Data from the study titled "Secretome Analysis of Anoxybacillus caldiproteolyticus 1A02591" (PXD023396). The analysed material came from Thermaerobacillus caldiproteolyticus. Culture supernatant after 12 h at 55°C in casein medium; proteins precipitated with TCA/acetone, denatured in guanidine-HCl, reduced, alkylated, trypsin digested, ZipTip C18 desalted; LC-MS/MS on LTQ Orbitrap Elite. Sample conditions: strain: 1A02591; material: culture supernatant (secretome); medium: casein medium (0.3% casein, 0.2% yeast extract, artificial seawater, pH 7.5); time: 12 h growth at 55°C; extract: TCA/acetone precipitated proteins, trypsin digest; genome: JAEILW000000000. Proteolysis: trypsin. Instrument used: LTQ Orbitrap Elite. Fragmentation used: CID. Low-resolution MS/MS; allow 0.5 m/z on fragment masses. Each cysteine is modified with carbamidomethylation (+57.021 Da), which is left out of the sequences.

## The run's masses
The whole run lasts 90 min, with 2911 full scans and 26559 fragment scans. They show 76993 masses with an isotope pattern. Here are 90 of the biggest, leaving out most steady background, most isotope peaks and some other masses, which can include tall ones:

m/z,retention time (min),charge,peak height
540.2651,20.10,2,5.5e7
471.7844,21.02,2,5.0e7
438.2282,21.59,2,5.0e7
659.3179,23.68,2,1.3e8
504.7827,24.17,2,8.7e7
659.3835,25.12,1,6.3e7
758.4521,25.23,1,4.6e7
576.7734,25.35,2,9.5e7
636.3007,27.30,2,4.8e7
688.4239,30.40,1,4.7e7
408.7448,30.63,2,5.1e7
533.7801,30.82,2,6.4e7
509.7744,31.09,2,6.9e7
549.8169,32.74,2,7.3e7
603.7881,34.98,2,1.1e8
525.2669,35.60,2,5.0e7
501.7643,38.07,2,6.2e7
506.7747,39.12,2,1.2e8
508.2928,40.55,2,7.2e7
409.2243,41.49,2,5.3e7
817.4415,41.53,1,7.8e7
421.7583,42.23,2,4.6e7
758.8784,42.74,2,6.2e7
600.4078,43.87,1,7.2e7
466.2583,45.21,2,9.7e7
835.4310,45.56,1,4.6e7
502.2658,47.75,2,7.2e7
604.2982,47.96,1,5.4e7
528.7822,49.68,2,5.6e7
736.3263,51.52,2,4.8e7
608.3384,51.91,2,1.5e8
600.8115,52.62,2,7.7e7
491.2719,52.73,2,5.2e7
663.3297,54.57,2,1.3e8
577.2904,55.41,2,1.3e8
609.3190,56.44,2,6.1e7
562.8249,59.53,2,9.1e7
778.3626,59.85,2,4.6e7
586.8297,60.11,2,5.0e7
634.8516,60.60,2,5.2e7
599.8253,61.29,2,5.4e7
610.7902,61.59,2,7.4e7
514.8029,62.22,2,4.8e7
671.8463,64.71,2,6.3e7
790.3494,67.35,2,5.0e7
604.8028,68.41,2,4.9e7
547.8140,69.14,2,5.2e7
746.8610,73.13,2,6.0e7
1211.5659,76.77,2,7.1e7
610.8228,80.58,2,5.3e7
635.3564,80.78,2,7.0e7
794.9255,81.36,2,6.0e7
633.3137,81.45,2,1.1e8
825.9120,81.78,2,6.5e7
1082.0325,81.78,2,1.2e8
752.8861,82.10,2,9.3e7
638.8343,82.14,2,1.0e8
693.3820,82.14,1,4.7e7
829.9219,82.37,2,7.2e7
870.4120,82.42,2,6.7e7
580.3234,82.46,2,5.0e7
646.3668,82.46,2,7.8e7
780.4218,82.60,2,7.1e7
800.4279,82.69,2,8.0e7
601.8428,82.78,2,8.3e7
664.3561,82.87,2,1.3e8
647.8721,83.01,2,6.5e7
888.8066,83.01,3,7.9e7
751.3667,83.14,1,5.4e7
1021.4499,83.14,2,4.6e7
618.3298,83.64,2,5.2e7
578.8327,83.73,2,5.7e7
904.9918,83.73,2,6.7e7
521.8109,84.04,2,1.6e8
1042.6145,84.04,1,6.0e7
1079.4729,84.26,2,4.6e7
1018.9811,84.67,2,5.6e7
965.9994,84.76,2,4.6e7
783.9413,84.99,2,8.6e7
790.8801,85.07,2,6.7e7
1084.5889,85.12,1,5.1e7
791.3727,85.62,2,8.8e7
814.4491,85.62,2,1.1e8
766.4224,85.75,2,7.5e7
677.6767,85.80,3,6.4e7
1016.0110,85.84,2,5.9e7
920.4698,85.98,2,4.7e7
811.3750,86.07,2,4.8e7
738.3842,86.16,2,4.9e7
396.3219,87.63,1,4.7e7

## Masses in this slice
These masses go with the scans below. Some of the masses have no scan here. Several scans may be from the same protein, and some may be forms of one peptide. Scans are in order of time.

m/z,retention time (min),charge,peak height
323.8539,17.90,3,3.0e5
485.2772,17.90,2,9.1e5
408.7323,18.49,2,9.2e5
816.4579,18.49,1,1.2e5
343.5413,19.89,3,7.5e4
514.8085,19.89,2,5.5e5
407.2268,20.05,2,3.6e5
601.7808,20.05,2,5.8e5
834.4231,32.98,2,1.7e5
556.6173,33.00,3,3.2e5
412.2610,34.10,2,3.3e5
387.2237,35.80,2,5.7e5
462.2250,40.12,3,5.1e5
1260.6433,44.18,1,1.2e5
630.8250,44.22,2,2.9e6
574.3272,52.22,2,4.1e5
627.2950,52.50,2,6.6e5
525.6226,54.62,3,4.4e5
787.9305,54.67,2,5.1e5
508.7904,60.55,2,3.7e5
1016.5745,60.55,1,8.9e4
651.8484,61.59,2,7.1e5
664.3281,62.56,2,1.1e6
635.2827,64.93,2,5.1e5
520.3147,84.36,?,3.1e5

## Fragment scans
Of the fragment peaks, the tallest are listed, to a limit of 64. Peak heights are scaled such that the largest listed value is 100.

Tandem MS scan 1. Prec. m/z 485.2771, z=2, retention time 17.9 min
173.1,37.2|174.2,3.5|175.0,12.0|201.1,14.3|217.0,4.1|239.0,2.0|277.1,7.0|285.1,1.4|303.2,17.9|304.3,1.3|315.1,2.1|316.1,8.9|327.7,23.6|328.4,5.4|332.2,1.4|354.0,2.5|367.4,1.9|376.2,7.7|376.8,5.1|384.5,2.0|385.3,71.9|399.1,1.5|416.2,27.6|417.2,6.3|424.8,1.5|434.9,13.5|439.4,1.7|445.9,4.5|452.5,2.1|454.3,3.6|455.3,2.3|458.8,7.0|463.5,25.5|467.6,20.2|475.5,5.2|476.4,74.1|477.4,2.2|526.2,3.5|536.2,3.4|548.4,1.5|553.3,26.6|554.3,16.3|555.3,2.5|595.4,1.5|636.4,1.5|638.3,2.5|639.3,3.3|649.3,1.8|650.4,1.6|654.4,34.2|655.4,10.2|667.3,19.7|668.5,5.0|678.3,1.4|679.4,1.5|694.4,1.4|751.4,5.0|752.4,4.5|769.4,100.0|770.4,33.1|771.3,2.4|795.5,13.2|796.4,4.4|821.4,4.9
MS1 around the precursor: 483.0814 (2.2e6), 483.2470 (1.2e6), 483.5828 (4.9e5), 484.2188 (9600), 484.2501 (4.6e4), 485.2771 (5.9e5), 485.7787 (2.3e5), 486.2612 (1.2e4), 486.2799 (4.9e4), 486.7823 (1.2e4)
Leading candidate: TVDTHIKR (near certain, 99%)
From: Two-component system response regulator ResD (HNR31_000039, A0A7V9Z3B5, Thermaerobacillus caldiproteolyticus)
Assigned peaks:
173.1: a2
175.0: y1
201.1: b2
277.1: y4(2+)
303.2: y2
316.1: b3
327.7: y5(2+)
385.3: y6(2+)
416.2: y3
434.9: y7(2+)
476.4: precursor-18(2+)
526.2: a5
553.3: y4
554.3: b5
555.3: b5 13C
639.3: a6
654.4: y5
655.4: y5 13C
667.3: b6
668.5: b6 13C
751.4: y6-18
769.4: y6
770.4: y6 13C
795.5: b7
796.4: b7 13C

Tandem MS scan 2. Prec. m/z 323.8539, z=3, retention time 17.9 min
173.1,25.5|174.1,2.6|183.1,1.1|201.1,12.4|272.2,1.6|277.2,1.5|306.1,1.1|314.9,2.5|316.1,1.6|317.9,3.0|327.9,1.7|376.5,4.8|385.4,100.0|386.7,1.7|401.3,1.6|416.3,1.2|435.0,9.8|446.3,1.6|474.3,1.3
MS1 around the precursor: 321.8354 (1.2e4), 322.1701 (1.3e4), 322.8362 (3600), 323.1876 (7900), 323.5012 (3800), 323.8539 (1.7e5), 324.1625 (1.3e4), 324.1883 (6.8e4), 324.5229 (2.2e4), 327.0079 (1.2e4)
The same neutral mass as scan 1, at another charge and at about the same time. The peaks in common include scan 1's b2, y6(2+) and y7(2+).
Leading candidate: TVDTHIKR (near certain, 99%)
From: Two-component system response regulator ResD (HNR31_000039, A0A7V9Z3B5, Thermaerobacillus caldiproteolyticus)
Assigned peaks:
173.1: a2
201.1: b2
317.9: precursor-18(3+)
385.4: y6(2+)
435.0: y7(2+)

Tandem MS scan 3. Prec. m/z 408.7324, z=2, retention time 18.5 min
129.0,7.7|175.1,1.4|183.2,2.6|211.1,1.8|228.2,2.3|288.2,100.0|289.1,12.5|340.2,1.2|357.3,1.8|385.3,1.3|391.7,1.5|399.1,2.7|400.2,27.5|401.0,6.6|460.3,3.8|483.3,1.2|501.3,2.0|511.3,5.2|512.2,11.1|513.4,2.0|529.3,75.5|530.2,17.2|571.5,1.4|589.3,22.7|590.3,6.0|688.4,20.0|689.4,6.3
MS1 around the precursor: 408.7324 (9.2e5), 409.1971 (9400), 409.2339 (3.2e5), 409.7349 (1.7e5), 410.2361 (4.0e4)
Leading candidate: KVEGDLR (near certain, 99%)
From: Small ribosomal subunit protein uS13 (rpsM, A0A7V9Z9V9, Thermaerobacillus caldiproteolyticus)
Assigned peaks:
175.1: y1
211.1: b2-17
228.2: b2
288.2: y2
340.2: b3-17
460.3: y4
511.3: b5-18
512.2: b5-17
513.4: b5-17 13C
529.3: b5
530.2: b5 13C
589.3: y5
590.3: y5 13C
688.4: y6
689.4: y6 13C

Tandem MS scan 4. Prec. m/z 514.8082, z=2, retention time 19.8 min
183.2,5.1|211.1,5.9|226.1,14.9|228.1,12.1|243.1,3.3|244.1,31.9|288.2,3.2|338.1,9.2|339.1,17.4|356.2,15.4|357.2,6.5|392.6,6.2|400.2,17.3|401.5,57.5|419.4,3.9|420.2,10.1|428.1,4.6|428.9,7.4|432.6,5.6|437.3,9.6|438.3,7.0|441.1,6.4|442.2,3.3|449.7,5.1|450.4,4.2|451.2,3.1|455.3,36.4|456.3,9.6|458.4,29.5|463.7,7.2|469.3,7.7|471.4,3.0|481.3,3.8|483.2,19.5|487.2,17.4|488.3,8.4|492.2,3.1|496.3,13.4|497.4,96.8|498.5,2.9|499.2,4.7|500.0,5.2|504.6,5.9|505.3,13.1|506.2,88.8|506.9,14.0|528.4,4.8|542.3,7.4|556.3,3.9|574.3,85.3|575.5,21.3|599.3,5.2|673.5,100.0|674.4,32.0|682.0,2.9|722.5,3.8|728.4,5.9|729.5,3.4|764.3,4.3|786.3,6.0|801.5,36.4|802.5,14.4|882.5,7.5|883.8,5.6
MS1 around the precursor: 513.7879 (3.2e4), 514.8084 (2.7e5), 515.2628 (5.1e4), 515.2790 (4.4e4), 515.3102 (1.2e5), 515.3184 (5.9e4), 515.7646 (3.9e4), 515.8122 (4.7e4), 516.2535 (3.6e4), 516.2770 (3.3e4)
Leading candidate: LNKVSPTAAK (near certain, 99%)
From: Two-component system response regulator ResD (HNR31_000039, A0A7V9Z3B5, Thermaerobacillus caldiproteolyticus)
Assigned peaks:
211.1: b2-17
228.1: b2
244.1: y5(2+)
338.1: b3-18
339.1: b3-17
356.2: b3
401.5: y8(2+)
437.3: b4-18
455.3: b4
456.3: b4 13C
458.4: y9(2+)
469.3: y5-18
487.2: y5
506.2: precursor-18(2+)
542.3: b5
556.3: y6-18
574.3: y6
575.5: y6 13C
673.5: y7
674.4: y7 13C
722.5: b7-18
801.5: y8
802.5: y8 13C
882.5: b9

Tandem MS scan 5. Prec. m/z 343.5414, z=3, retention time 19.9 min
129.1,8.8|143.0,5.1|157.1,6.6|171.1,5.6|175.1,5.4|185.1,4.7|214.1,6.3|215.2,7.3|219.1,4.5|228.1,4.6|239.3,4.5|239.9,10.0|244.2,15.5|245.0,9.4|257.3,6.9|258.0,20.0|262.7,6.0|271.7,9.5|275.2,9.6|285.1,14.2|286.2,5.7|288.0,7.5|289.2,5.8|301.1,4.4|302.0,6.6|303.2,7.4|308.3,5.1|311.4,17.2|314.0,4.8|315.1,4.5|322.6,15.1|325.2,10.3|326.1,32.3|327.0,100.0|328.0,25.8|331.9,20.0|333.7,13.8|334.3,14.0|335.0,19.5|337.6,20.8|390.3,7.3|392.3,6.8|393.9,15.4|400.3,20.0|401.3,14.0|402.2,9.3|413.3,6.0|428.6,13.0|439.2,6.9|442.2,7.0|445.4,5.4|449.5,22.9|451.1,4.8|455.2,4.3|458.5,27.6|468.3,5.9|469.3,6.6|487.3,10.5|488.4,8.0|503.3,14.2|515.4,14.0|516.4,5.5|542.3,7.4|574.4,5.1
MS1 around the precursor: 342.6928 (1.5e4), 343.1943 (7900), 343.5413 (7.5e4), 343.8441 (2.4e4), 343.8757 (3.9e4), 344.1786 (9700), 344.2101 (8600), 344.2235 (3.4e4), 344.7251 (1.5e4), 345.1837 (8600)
The same neutral mass as scan 4, at another charge and at about the same time. Shared peaks include that scan's b4, b5, y5, y5(2+), y6 and y9(2+).
Leading candidate: LNKVSPTAAK (near certain, 99%)
From: Two-component system response regulator ResD (HNR31_000039, A0A7V9Z3B5, Thermaerobacillus caldiproteolyticus)
Assigned peaks:
129.1: y1-18
244.2: y5(2+)
271.7: b5(2+)
311.4: b6-18(2+)
390.3: y4
455.2: b4
458.5: y9(2+)
487.3: y5
542.3: b5
574.4: y6

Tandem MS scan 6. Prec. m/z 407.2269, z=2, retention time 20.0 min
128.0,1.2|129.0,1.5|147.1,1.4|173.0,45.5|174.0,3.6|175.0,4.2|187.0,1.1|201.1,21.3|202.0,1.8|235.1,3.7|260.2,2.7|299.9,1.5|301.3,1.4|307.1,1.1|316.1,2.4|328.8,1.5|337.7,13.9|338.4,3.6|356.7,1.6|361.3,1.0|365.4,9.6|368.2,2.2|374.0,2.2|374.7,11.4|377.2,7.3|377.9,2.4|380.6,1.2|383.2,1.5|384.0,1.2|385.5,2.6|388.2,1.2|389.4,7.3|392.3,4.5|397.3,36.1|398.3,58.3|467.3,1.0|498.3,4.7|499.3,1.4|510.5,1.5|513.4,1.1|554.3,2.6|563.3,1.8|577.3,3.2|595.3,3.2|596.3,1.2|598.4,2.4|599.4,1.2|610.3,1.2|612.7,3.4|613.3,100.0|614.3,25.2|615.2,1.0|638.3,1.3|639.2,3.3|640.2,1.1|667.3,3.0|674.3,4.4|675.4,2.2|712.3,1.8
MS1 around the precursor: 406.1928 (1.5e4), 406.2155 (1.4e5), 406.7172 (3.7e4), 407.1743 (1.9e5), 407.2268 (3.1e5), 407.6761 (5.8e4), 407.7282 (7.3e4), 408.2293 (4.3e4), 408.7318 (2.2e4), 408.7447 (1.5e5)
Relative to scan 1, this peptide measures about 156.10 Da lighter. Shared peaks include that scan's b2, b3, b5 and b6. Moved by the same mass: scan 1's y3 to 260.2 (y2 here), y4 to 397.3 (y3 here), y5 to 498.3 (y4 here), y6 to 613.3 (y5 here).
Leading candidate: TVDTHIK (near certain, 99%)
From: Two-component system response regulator ResD (HNR31_000039, A0A7V9Z3B5, Thermaerobacillus caldiproteolyticus)
Assigned peaks:
173.0: a2
201.1: b2
260.2: y2
316.1: b3
397.3: y3
398.3: precursor-18(2+)
498.3: y4
499.3: y4 13C
554.3: b5
595.3: y5-18
613.3: y5
614.3: y5 13C
667.3: b6

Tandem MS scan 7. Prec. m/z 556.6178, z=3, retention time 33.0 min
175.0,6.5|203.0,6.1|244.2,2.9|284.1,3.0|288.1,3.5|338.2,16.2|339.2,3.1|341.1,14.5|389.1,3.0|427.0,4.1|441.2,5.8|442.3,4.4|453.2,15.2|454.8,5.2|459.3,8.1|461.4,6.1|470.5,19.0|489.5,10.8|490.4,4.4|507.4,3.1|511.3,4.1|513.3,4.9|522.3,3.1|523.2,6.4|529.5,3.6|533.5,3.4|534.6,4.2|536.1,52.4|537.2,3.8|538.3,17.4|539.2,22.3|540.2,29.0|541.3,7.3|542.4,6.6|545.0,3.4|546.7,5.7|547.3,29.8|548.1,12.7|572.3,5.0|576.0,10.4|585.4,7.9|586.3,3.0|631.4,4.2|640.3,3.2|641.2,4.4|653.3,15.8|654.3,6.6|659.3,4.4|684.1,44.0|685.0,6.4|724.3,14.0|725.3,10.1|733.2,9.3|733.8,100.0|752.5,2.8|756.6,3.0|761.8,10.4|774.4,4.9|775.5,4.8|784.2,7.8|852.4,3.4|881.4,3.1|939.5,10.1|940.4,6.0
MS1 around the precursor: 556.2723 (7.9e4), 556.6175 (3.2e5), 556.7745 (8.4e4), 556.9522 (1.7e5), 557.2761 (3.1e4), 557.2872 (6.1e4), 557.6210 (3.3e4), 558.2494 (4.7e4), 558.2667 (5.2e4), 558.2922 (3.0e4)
Leading candidate: TTVSEHYQHPVLEK (near certain, 99%)
From: UDP-N-acetylglucosamine 2-epimerase (non-hydrolyzing) (HNR31_001324, A0A7W0BZX0, Thermaerobacillus caldiproteolyticus)
Assigned peaks:
175.0: a2
203.0: b2
489.5: y12(3+)
507.4: y8(2+)
576.0: y9(2+)
585.4: y5
586.3: y5 13C
684.1: y11(2+)
724.3: y12-18(2+)
733.8: y12(2+)
761.8: b13(2+)

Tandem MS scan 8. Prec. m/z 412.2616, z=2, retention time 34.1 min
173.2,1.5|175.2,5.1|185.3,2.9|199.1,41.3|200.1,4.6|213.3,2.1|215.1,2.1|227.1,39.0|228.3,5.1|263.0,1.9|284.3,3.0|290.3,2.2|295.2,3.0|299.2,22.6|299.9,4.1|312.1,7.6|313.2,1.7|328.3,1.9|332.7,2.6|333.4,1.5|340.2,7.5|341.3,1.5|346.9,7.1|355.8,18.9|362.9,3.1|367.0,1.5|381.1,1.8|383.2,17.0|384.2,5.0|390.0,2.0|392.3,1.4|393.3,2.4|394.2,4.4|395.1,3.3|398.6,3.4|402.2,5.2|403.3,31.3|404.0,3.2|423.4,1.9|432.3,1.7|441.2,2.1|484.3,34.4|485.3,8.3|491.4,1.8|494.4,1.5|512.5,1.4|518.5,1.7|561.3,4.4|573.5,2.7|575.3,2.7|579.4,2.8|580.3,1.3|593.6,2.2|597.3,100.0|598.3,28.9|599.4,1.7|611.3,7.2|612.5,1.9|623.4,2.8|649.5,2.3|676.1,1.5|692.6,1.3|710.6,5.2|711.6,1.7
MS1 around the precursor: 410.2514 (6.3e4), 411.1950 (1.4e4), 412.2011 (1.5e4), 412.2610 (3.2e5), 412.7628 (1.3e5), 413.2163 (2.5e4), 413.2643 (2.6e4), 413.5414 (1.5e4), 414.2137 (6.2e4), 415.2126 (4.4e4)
Leading candidate: ILLTAHR (near certain, 99%)
From: UDP-N-acetylglucosamine 2-epimerase (non-hydrolyzing) (HNR31_001324, A0A7W0BZX0, Thermaerobacillus caldiproteolyticus)
Assigned peaks:
175.2: y1
199.1: a2
227.1: b2
295.2: y2-17
299.2: y5(2+)
312.1: y2
340.2: b3
355.8: y6(2+)
383.2: y3
384.2: y3 13C
403.3: precursor-18(2+)
441.2: b4
484.3: y4
485.3: y4 13C
579.4: y5-18
597.3: y5
598.3: y5 13C
649.5: b6

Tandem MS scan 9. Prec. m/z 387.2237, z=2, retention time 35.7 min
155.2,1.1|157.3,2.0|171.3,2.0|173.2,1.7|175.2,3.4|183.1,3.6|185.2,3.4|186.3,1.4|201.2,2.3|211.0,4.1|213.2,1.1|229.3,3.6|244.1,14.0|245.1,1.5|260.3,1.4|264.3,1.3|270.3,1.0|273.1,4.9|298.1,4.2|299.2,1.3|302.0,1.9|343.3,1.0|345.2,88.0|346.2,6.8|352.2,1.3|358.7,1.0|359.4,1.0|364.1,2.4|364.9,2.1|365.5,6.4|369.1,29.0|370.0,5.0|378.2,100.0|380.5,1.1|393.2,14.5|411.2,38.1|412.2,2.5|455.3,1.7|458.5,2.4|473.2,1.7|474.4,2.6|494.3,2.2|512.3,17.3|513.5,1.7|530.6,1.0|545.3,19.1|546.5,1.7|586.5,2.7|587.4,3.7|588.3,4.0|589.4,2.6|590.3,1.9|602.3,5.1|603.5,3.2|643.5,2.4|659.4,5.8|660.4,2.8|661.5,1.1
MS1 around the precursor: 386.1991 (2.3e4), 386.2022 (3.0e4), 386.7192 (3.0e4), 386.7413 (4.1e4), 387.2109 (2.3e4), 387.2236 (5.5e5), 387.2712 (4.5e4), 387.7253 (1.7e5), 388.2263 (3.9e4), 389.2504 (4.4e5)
Leading candidate: EVSLTPK (likely, 70%); or another sequence or form (long shot, 30%)
From: Two-component system response regulator ResD (HNR31_000039, A0A7V9Z3B5, Thermaerobacillus caldiproteolyticus), if the peptide is right
Assigned peaks:
201.2: a2
211.0: b2-18
229.3: b2
244.1: y2
298.1: b3-18
345.2: y3
378.2: precursor-18(2+)
411.2: b4-18
412.2: b4-18 13C
512.3: b5-18
545.3: y5
546.5: y5 13C

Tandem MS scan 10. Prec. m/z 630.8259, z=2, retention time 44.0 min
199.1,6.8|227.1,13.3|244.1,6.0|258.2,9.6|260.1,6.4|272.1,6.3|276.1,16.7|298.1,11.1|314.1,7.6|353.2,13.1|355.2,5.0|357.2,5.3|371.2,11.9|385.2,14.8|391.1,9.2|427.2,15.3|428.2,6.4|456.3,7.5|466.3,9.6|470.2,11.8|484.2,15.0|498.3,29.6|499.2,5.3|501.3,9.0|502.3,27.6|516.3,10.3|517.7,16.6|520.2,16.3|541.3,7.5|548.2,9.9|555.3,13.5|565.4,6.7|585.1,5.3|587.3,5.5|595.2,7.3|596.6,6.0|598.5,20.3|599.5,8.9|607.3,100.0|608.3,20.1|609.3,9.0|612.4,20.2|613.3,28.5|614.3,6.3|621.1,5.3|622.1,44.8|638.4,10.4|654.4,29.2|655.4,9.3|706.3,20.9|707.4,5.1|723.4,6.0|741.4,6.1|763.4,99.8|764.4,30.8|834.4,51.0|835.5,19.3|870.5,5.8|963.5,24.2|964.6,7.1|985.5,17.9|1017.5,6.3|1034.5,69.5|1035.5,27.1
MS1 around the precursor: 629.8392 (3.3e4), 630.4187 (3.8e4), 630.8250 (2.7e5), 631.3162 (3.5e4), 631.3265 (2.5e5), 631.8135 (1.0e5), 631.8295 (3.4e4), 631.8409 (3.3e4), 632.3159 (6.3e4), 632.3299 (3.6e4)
Leading candidate: ILAEAGVSEDTR (near certain, 99%)
From: Small ribosomal subunit protein uS13 (rpsM, A0A7V9Z9V9, Thermaerobacillus caldiproteolyticus)
Assigned peaks:
199.1: a2
227.1: b2
258.2: y2-18
276.1: y2
298.1: b3
391.1: y3
427.2: b4
470.2: a5
498.3: b5
499.2: b5 13C
502.3: y4-18
517.7: y10(2+)
520.2: y4
555.3: b6
607.3: y5
608.3: y5 13C
622.1: precursor-18(2+)
654.4: b7
655.4: b7 13C
706.3: y6
707.4: y6 13C
723.4: b8-18
741.4: b8
763.4: y7
764.4: y7 13C
834.4: y8
835.5: y8 13C
870.5: b9
963.5: y9
964.6: y9 13C
985.5: b10
1017.5: y10-17
1034.5: y10
1035.5: y10 13C

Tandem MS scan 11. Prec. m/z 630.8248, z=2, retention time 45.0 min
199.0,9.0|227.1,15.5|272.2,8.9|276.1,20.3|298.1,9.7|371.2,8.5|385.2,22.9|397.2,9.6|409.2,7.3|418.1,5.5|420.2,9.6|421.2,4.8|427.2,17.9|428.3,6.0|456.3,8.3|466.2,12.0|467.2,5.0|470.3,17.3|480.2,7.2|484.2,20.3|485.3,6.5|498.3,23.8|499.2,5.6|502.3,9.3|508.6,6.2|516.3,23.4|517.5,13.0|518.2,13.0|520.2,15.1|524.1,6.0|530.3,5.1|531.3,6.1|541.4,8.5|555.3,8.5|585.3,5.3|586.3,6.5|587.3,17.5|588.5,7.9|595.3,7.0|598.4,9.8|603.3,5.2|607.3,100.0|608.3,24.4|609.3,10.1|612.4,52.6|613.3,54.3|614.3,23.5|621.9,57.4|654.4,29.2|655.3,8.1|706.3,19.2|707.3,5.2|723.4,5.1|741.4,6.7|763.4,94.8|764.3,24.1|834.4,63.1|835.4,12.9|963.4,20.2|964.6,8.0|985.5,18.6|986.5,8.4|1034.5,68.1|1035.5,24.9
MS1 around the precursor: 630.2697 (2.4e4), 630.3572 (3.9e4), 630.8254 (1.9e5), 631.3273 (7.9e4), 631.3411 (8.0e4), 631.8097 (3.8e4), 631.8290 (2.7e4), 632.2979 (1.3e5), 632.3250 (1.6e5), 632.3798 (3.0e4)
Same precursor as scan 10. Shared peaks include that scan's y2, y4, y5, y6, y7, y8, y9 and y10.
Leading candidate: ILAEAGVSEDTR (near certain, 99%)
From: Small ribosomal subunit protein uS13 (rpsM, A0A7V9Z9V9, Thermaerobacillus caldiproteolyticus)
Assigned peaks:
227.1: b2
276.1: y2
298.1: b3
427.2: b4
428.3: b4 13C
470.3: a5
480.2: b5-18
498.3: b5
499.2: b5 13C
520.2: y4
555.3: b6
607.3: y5
608.3: y5 13C
621.9: precursor-18(2+)
654.4: b7
655.3: b7 13C
706.3: y6
707.3: y6 13C
723.4: b8-18
741.4: b8
763.4: y7
764.3: y7 13C
834.4: y8
835.4: y8 13C
963.4: y9
964.6: y9 13C
985.5: b10
986.5: b10 13C
1034.5: y10
1035.5: y10 13C

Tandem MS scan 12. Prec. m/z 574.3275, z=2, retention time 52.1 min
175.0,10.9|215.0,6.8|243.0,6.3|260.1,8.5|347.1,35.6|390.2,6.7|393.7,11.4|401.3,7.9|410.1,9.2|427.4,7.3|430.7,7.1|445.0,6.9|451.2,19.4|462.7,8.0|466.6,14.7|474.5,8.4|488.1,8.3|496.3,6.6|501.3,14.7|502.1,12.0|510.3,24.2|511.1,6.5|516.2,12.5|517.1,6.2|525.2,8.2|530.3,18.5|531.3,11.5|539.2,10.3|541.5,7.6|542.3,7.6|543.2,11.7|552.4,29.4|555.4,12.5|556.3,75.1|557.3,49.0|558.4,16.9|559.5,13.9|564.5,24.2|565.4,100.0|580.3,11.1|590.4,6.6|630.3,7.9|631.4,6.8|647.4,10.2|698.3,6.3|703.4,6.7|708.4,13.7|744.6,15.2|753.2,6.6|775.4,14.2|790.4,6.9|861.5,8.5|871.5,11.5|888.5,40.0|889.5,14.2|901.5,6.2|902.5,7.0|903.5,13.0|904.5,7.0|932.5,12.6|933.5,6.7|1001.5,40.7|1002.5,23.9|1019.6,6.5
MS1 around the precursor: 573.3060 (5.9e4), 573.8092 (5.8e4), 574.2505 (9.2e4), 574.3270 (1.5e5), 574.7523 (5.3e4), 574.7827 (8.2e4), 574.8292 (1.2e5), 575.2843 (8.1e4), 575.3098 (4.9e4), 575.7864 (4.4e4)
Leading candidate: VFDREQLLK (near certain, 99%)
From: Two-component system response regulator ResD (HNR31_000039, A0A7V9Z3B5, Thermaerobacillus caldiproteolyticus)
Assigned peaks:
260.1: y2
393.7: y6(2+)
451.2: y7(2+)
501.3: y4
565.4: precursor-18(2+)
647.4: b5
775.4: b6
871.5: b7-17
888.5: b7
889.5: b7 13C
901.5: y7
1001.5: b8
1002.5: b8 13C

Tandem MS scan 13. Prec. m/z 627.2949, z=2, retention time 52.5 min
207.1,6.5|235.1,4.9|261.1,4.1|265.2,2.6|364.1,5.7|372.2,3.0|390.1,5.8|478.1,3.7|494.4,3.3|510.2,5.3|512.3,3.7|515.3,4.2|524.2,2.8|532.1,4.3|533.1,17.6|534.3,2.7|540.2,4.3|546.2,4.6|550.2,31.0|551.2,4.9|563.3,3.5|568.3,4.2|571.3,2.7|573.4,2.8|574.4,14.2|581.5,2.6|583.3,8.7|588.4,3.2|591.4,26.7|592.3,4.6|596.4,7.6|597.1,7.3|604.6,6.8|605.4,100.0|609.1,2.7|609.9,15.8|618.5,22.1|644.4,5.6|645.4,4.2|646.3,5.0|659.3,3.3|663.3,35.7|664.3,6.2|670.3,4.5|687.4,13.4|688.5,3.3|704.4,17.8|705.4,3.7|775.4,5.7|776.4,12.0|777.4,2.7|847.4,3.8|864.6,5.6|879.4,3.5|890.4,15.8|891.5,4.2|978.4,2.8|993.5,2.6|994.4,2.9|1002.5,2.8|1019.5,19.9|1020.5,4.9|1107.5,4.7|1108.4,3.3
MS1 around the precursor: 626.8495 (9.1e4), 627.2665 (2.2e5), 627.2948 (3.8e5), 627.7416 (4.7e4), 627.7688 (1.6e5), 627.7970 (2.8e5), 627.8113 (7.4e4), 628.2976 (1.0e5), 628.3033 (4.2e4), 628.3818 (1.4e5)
Leading candidate: AYENLICENK (near certain, 99%)
From: UDP-N-acetylglucosamine 2-epimerase (non-hydrolyzing) (HNR31_001324, A0A7W0BZX0, Thermaerobacillus caldiproteolyticus)
Assigned peaks:
207.1: a2
235.1: b2
261.1: y2
364.1: b3
372.2: y3-18
390.1: y3
478.1: b4
510.2: y8(2+)
532.1: y4-18
533.1: y4-17
534.3: y4-17 13C
550.2: y4
551.2: y4 13C
573.4: b5-18
574.4: b5-17
591.4: b5
592.3: b5 13C
618.5: precursor-18(2+)
646.3: y5-17
663.3: y5
664.3: y5 13C
687.4: b6-17
688.5: b6-17 13C
704.4: b6
705.4: b6 13C
776.4: y6
777.4: y6 13C
847.4: b7-17
890.4: y7
891.5: y7 13C
993.5: b8
1002.5: y8-17
1019.5: y8
1020.5: y8 13C
1107.5: b9
1108.4: b9 13C

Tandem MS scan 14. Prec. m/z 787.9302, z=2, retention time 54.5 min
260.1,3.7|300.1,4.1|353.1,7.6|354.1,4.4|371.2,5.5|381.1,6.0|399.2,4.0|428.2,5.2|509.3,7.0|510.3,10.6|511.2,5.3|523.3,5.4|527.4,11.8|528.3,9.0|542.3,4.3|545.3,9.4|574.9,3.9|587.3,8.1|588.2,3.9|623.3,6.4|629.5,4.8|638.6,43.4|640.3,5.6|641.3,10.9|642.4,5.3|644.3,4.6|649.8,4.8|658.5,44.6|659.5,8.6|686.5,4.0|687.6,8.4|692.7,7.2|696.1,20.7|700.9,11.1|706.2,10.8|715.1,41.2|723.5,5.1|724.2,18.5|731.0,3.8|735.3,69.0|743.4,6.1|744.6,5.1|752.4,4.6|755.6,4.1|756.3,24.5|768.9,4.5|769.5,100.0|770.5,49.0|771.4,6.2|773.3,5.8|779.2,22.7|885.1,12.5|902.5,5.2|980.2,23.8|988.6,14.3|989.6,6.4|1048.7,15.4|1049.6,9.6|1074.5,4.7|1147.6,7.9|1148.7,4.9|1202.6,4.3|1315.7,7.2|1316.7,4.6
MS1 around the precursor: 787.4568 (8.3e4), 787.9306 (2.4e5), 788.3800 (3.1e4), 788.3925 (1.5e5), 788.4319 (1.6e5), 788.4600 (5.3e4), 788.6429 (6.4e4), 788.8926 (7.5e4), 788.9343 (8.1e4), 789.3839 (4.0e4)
Against scan 12, the neutral mass is about 427.21 Da heavier. Recurring here: that scan's y2. Moved by the same mass: scan 12's b5 to 1074.5 (b9 here), b6 to 1202.6 (b10 here), b7 to 1315.7 (b11 here).
Leading candidate: SPDKVFDREQLLK (near certain, 99%)
From: Two-component system response regulator ResD (HNR31_000039, A0A7V9Z3B5, Thermaerobacillus caldiproteolyticus)
Assigned peaks:
260.1: y2
300.1: b3
428.2: b4
509.3: b5-18
510.3: b5-17
527.4: b5
638.6: y10(2+)
658.5: b11(2+)
696.1: y11(2+)
715.1: b12(2+)
769.5: y6-17
770.5: y6-17 13C
779.2: precursor-18(2+)
1048.7: y8
1049.6: y8 13C
1074.5: b9
1147.6: y9
1148.7: y9 13C
1202.6: b10
1315.7: b11
1316.7: b11 13C

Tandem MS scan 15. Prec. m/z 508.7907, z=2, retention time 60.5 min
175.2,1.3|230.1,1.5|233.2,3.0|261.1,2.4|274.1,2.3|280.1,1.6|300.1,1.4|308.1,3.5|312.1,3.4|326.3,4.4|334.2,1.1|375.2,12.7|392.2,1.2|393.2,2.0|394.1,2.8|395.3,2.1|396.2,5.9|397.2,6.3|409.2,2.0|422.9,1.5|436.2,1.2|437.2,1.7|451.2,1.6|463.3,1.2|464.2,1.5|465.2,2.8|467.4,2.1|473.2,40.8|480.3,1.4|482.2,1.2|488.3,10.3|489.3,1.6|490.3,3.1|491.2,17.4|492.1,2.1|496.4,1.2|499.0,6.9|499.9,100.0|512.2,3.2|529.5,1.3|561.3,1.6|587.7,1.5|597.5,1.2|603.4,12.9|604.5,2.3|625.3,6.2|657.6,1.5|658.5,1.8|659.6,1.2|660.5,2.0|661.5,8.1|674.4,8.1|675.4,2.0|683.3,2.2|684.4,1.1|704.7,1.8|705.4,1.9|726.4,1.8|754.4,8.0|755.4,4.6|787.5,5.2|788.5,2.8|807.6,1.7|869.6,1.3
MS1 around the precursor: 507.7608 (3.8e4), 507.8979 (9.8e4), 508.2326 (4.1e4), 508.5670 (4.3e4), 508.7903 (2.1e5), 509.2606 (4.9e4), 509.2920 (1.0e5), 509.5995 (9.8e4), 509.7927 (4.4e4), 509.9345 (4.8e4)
Leading candidate: QTLADITVR (near certain, 99%)
From: UDP-N-acetylglucosamine 2-epimerase (non-hydrolyzing) (HNR31_001324, A0A7W0BZX0, Thermaerobacillus caldiproteolyticus)
Assigned peaks:
274.1: y2
326.3: b3-17
375.2: y3
396.2: b4-18
397.2: b4-17
488.3: y4
489.3: y4 13C
499.9: precursor-18(2+)
512.2: b5-17
603.4: y5
604.5: y5 13C
625.3: b6-17
674.4: y6
675.4: y6 13C
787.5: y7
788.5: y7 13C

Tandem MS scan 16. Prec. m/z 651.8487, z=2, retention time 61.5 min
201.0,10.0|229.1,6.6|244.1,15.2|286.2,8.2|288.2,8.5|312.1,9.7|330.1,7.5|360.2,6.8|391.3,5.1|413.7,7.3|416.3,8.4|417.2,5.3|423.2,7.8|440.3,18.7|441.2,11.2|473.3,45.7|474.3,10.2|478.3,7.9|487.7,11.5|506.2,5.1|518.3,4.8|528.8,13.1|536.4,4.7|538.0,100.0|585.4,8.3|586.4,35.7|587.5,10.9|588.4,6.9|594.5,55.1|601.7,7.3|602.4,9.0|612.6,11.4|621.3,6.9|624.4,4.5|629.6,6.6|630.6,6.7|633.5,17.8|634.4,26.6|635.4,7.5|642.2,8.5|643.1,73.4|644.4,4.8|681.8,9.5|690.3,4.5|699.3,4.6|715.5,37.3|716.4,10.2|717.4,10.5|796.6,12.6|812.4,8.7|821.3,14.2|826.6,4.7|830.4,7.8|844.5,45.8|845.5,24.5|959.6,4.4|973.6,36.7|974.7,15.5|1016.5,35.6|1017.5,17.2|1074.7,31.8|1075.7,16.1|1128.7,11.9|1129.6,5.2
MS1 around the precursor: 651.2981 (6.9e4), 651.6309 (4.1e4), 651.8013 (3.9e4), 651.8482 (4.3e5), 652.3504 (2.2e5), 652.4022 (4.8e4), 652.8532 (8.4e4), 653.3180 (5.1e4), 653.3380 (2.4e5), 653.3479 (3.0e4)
Leading candidate: DLTEEELGKIR (near certain, 99%)
From: Small ribosomal subunit protein uS13 (rpsM, A0A7V9Z9V9, Thermaerobacillus caldiproteolyticus)
Assigned peaks:
201.0: a2
229.1: b2
288.2: y2
330.1: b3
416.3: y3
473.3: y4
474.3: y4 13C
478.3: y8-18(2+)
528.8: y9-18(2+)
538.0: y9(2+)
585.4: y10-18(2+)
586.4: y5
587.5: y5 13C
594.5: y10(2+)
643.1: precursor-18(2+)
699.3: b6-18
715.5: y6
716.4: y6 13C
717.4: b6
812.4: b7-18
826.6: y7-18
830.4: b7
844.5: y7
845.5: y7 13C
973.6: y8
974.7: y8 13C
1074.7: y9
1075.7: y9 13C
1128.7: b10
1129.6: b10 13C

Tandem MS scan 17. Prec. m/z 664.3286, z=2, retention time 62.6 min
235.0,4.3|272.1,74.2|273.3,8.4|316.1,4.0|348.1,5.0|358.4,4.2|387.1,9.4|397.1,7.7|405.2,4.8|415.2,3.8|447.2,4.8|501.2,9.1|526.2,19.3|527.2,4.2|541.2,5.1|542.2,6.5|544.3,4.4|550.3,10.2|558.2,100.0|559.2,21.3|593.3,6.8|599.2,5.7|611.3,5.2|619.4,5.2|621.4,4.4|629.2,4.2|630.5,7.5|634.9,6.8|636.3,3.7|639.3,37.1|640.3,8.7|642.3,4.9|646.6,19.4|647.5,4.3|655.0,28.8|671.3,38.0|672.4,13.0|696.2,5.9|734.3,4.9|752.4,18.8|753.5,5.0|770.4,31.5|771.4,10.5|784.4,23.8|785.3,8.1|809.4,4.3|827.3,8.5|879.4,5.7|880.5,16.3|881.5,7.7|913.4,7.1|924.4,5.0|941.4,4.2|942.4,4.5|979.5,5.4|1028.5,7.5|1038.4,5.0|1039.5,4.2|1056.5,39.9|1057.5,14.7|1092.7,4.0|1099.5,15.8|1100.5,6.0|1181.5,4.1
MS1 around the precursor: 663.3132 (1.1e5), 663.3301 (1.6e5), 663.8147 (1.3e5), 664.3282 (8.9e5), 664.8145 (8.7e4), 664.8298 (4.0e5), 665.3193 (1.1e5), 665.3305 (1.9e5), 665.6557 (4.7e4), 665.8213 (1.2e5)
Leading candidate: EVADEILGNDPR (near certain, 99%)
From: UDP-N-acetylglucosamine 2-epimerase (non-hydrolyzing) (HNR31_001324, A0A7W0BZX0, Thermaerobacillus caldiproteolyticus)
Assigned peaks:
272.1: y2 or a3
387.1: y3
397.1: b4-18
415.2: b4
501.2: y4
526.2: b5-18
544.3: b5
550.3: y10(2+)
558.2: y5
559.2: y5 13C
639.3: b6-18
640.3: b6-18 13C
671.3: y6
672.4: y6 13C
752.4: b7-18
753.5: b7-18 13C
770.4: b7
771.4: b7 13C
784.4: y7
785.3: y7 13C
809.4: b8-18
827.3: b8
924.4: b9-17
941.4: b9
1028.5: y9
1038.4: b10-18
1056.5: b10
1057.5: b10 13C
1099.5: y10
1100.5: y10 13C
1181.5: y11-17

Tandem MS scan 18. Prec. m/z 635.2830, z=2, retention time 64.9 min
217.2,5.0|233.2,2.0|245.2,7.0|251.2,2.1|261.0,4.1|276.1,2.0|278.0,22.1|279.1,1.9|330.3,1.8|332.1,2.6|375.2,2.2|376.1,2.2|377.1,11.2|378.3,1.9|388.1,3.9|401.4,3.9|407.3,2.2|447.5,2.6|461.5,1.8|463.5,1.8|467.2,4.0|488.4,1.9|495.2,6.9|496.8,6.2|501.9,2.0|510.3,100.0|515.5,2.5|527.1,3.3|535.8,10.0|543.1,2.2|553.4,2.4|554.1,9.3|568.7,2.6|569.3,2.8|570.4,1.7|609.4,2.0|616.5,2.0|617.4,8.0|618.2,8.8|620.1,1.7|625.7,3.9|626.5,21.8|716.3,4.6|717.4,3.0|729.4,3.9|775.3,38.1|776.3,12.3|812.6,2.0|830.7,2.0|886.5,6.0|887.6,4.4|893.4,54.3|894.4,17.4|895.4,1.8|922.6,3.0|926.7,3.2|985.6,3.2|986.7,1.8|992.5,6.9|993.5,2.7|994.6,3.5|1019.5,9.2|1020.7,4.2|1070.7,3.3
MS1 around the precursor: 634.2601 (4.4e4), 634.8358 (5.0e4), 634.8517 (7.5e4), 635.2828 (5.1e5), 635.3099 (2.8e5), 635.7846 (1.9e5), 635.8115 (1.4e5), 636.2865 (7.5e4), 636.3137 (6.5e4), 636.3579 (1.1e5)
Leading candidate: YSPFPEEMNR (toss-up, 45%); or another sequence or form (toss-up, 55%)
From: UDP-N-acetylglucosamine 2-epimerase (non-hydrolyzing) (HNR31_001324, A0A7W0BZX0, Thermaerobacillus caldiproteolyticus), if the peptide is right
Assigned peaks:
233.2: b2-18
251.2: b2
388.1: y6(2+)
467.2: a4
495.2: b4
510.3: y8(2+)
554.1: y9(2+)
626.5: precursor-18(2+)
775.3: y6
776.3: y6 13C
922.6: y7
1019.5: y8
1020.7: y8 13C

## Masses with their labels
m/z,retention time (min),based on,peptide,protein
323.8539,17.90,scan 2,TVDTHIKR,Two-component system response regulator ResD (A0A7V9Z3B5)
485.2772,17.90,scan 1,TVDTHIKR,Two-component system response regulator ResD (A0A7V9Z3B5)
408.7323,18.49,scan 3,KVEGDLR,rpsM
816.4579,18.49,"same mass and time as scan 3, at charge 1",KVEGDLR,rpsM
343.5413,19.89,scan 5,LNKVSPTAAK,Two-component system response regulator ResD (A0A7V9Z3B5)
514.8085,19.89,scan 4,LNKVSPTAAK,Two-component system response regulator ResD (A0A7V9Z3B5)
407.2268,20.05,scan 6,TVDTHIK,Two-component system response regulator ResD (A0A7V9Z3B5)
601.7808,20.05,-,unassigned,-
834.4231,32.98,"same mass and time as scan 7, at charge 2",TTVSEHYQHPVLEK,UDP-N-acetylglucosamine 2-epimerase (non-hydrolyzing) (A0A7W0BZX0)
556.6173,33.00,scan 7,TTVSEHYQHPVLEK,UDP-N-acetylglucosamine 2-epimerase (non-hydrolyzing) (A0A7W0BZX0)
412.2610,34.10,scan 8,ILLTAHR,UDP-N-acetylglucosamine 2-epimerase (non-hydrolyzing) (A0A7W0BZX0)
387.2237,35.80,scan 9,EVSLTPK (uncertain),"Two-component system response regulator ResD (A0A7V9Z3B5), if the peptide is right"
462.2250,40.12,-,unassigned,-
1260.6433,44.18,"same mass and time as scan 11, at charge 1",ILAEAGVSEDTR,rpsM
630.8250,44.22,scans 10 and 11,ILAEAGVSEDTR,rpsM
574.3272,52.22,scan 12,VFDREQLLK,Two-component system response regulator ResD (A0A7V9Z3B5)
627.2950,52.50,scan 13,AYENLICENK,UDP-N-acetylglucosamine 2-epimerase (non-hydrolyzing) (A0A7W0BZX0)
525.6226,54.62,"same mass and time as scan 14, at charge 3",SPDKVFDREQLLK,Two-component system response regulator ResD (A0A7V9Z3B5)
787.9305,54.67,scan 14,SPDKVFDREQLLK,Two-component system response regulator ResD (A0A7V9Z3B5)
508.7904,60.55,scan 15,QTLADITVR,UDP-N-acetylglucosamine 2-epimerase (non-hydrolyzing) (A0A7W0BZX0)
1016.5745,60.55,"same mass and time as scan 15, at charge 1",QTLADITVR,UDP-N-acetylglucosamine 2-epimerase (non-hydrolyzing) (A0A7W0BZX0)
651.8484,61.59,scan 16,DLTEEELGKIR,rpsM
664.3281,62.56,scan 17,EVADEILGNDPR,UDP-N-acetylglucosamine 2-epimerase (non-hydrolyzing) (A0A7W0BZX0)
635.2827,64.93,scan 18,YSPFPEEMNR (only a guess),"UDP-N-acetylglucosamine 2-epimerase (non-hydrolyzing) (A0A7W0BZX0), if the peptide is right"
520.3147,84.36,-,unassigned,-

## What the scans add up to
- Scans 1, 2, 4, 5, 6, 12 and 14: 5 peptides of Two-component system response regulator ResD (HNR31_000039, A0A7V9Z3B5, Thermaerobacillus caldiproteolyticus). These scans cover residues 175-187, 200-207 and 212-221 of its 238 residues. Scan 9 may belong here too.
- Scans 3, 10, 11 and 16: 3 peptides of Small ribosomal subunit protein uS13 (rpsM, A0A7V9Z9V9, Thermaerobacillus caldiproteolyticus). These scans cover residues 33-44, 47-57 and 64-70 of its 121 residues.
- Scans 7, 8, 13, 15 and 17: 5 peptides of UDP-N-acetylglucosamine 2-epimerase (non-hydrolyzing) (HNR31_001324, A0A7W0BZX0, Thermaerobacillus caldiproteolyticus). These scans cover residues 70-78, 157-166, 184-197, 204-210 and 249-260 of its 381 residues. Scan 18 may belong here too.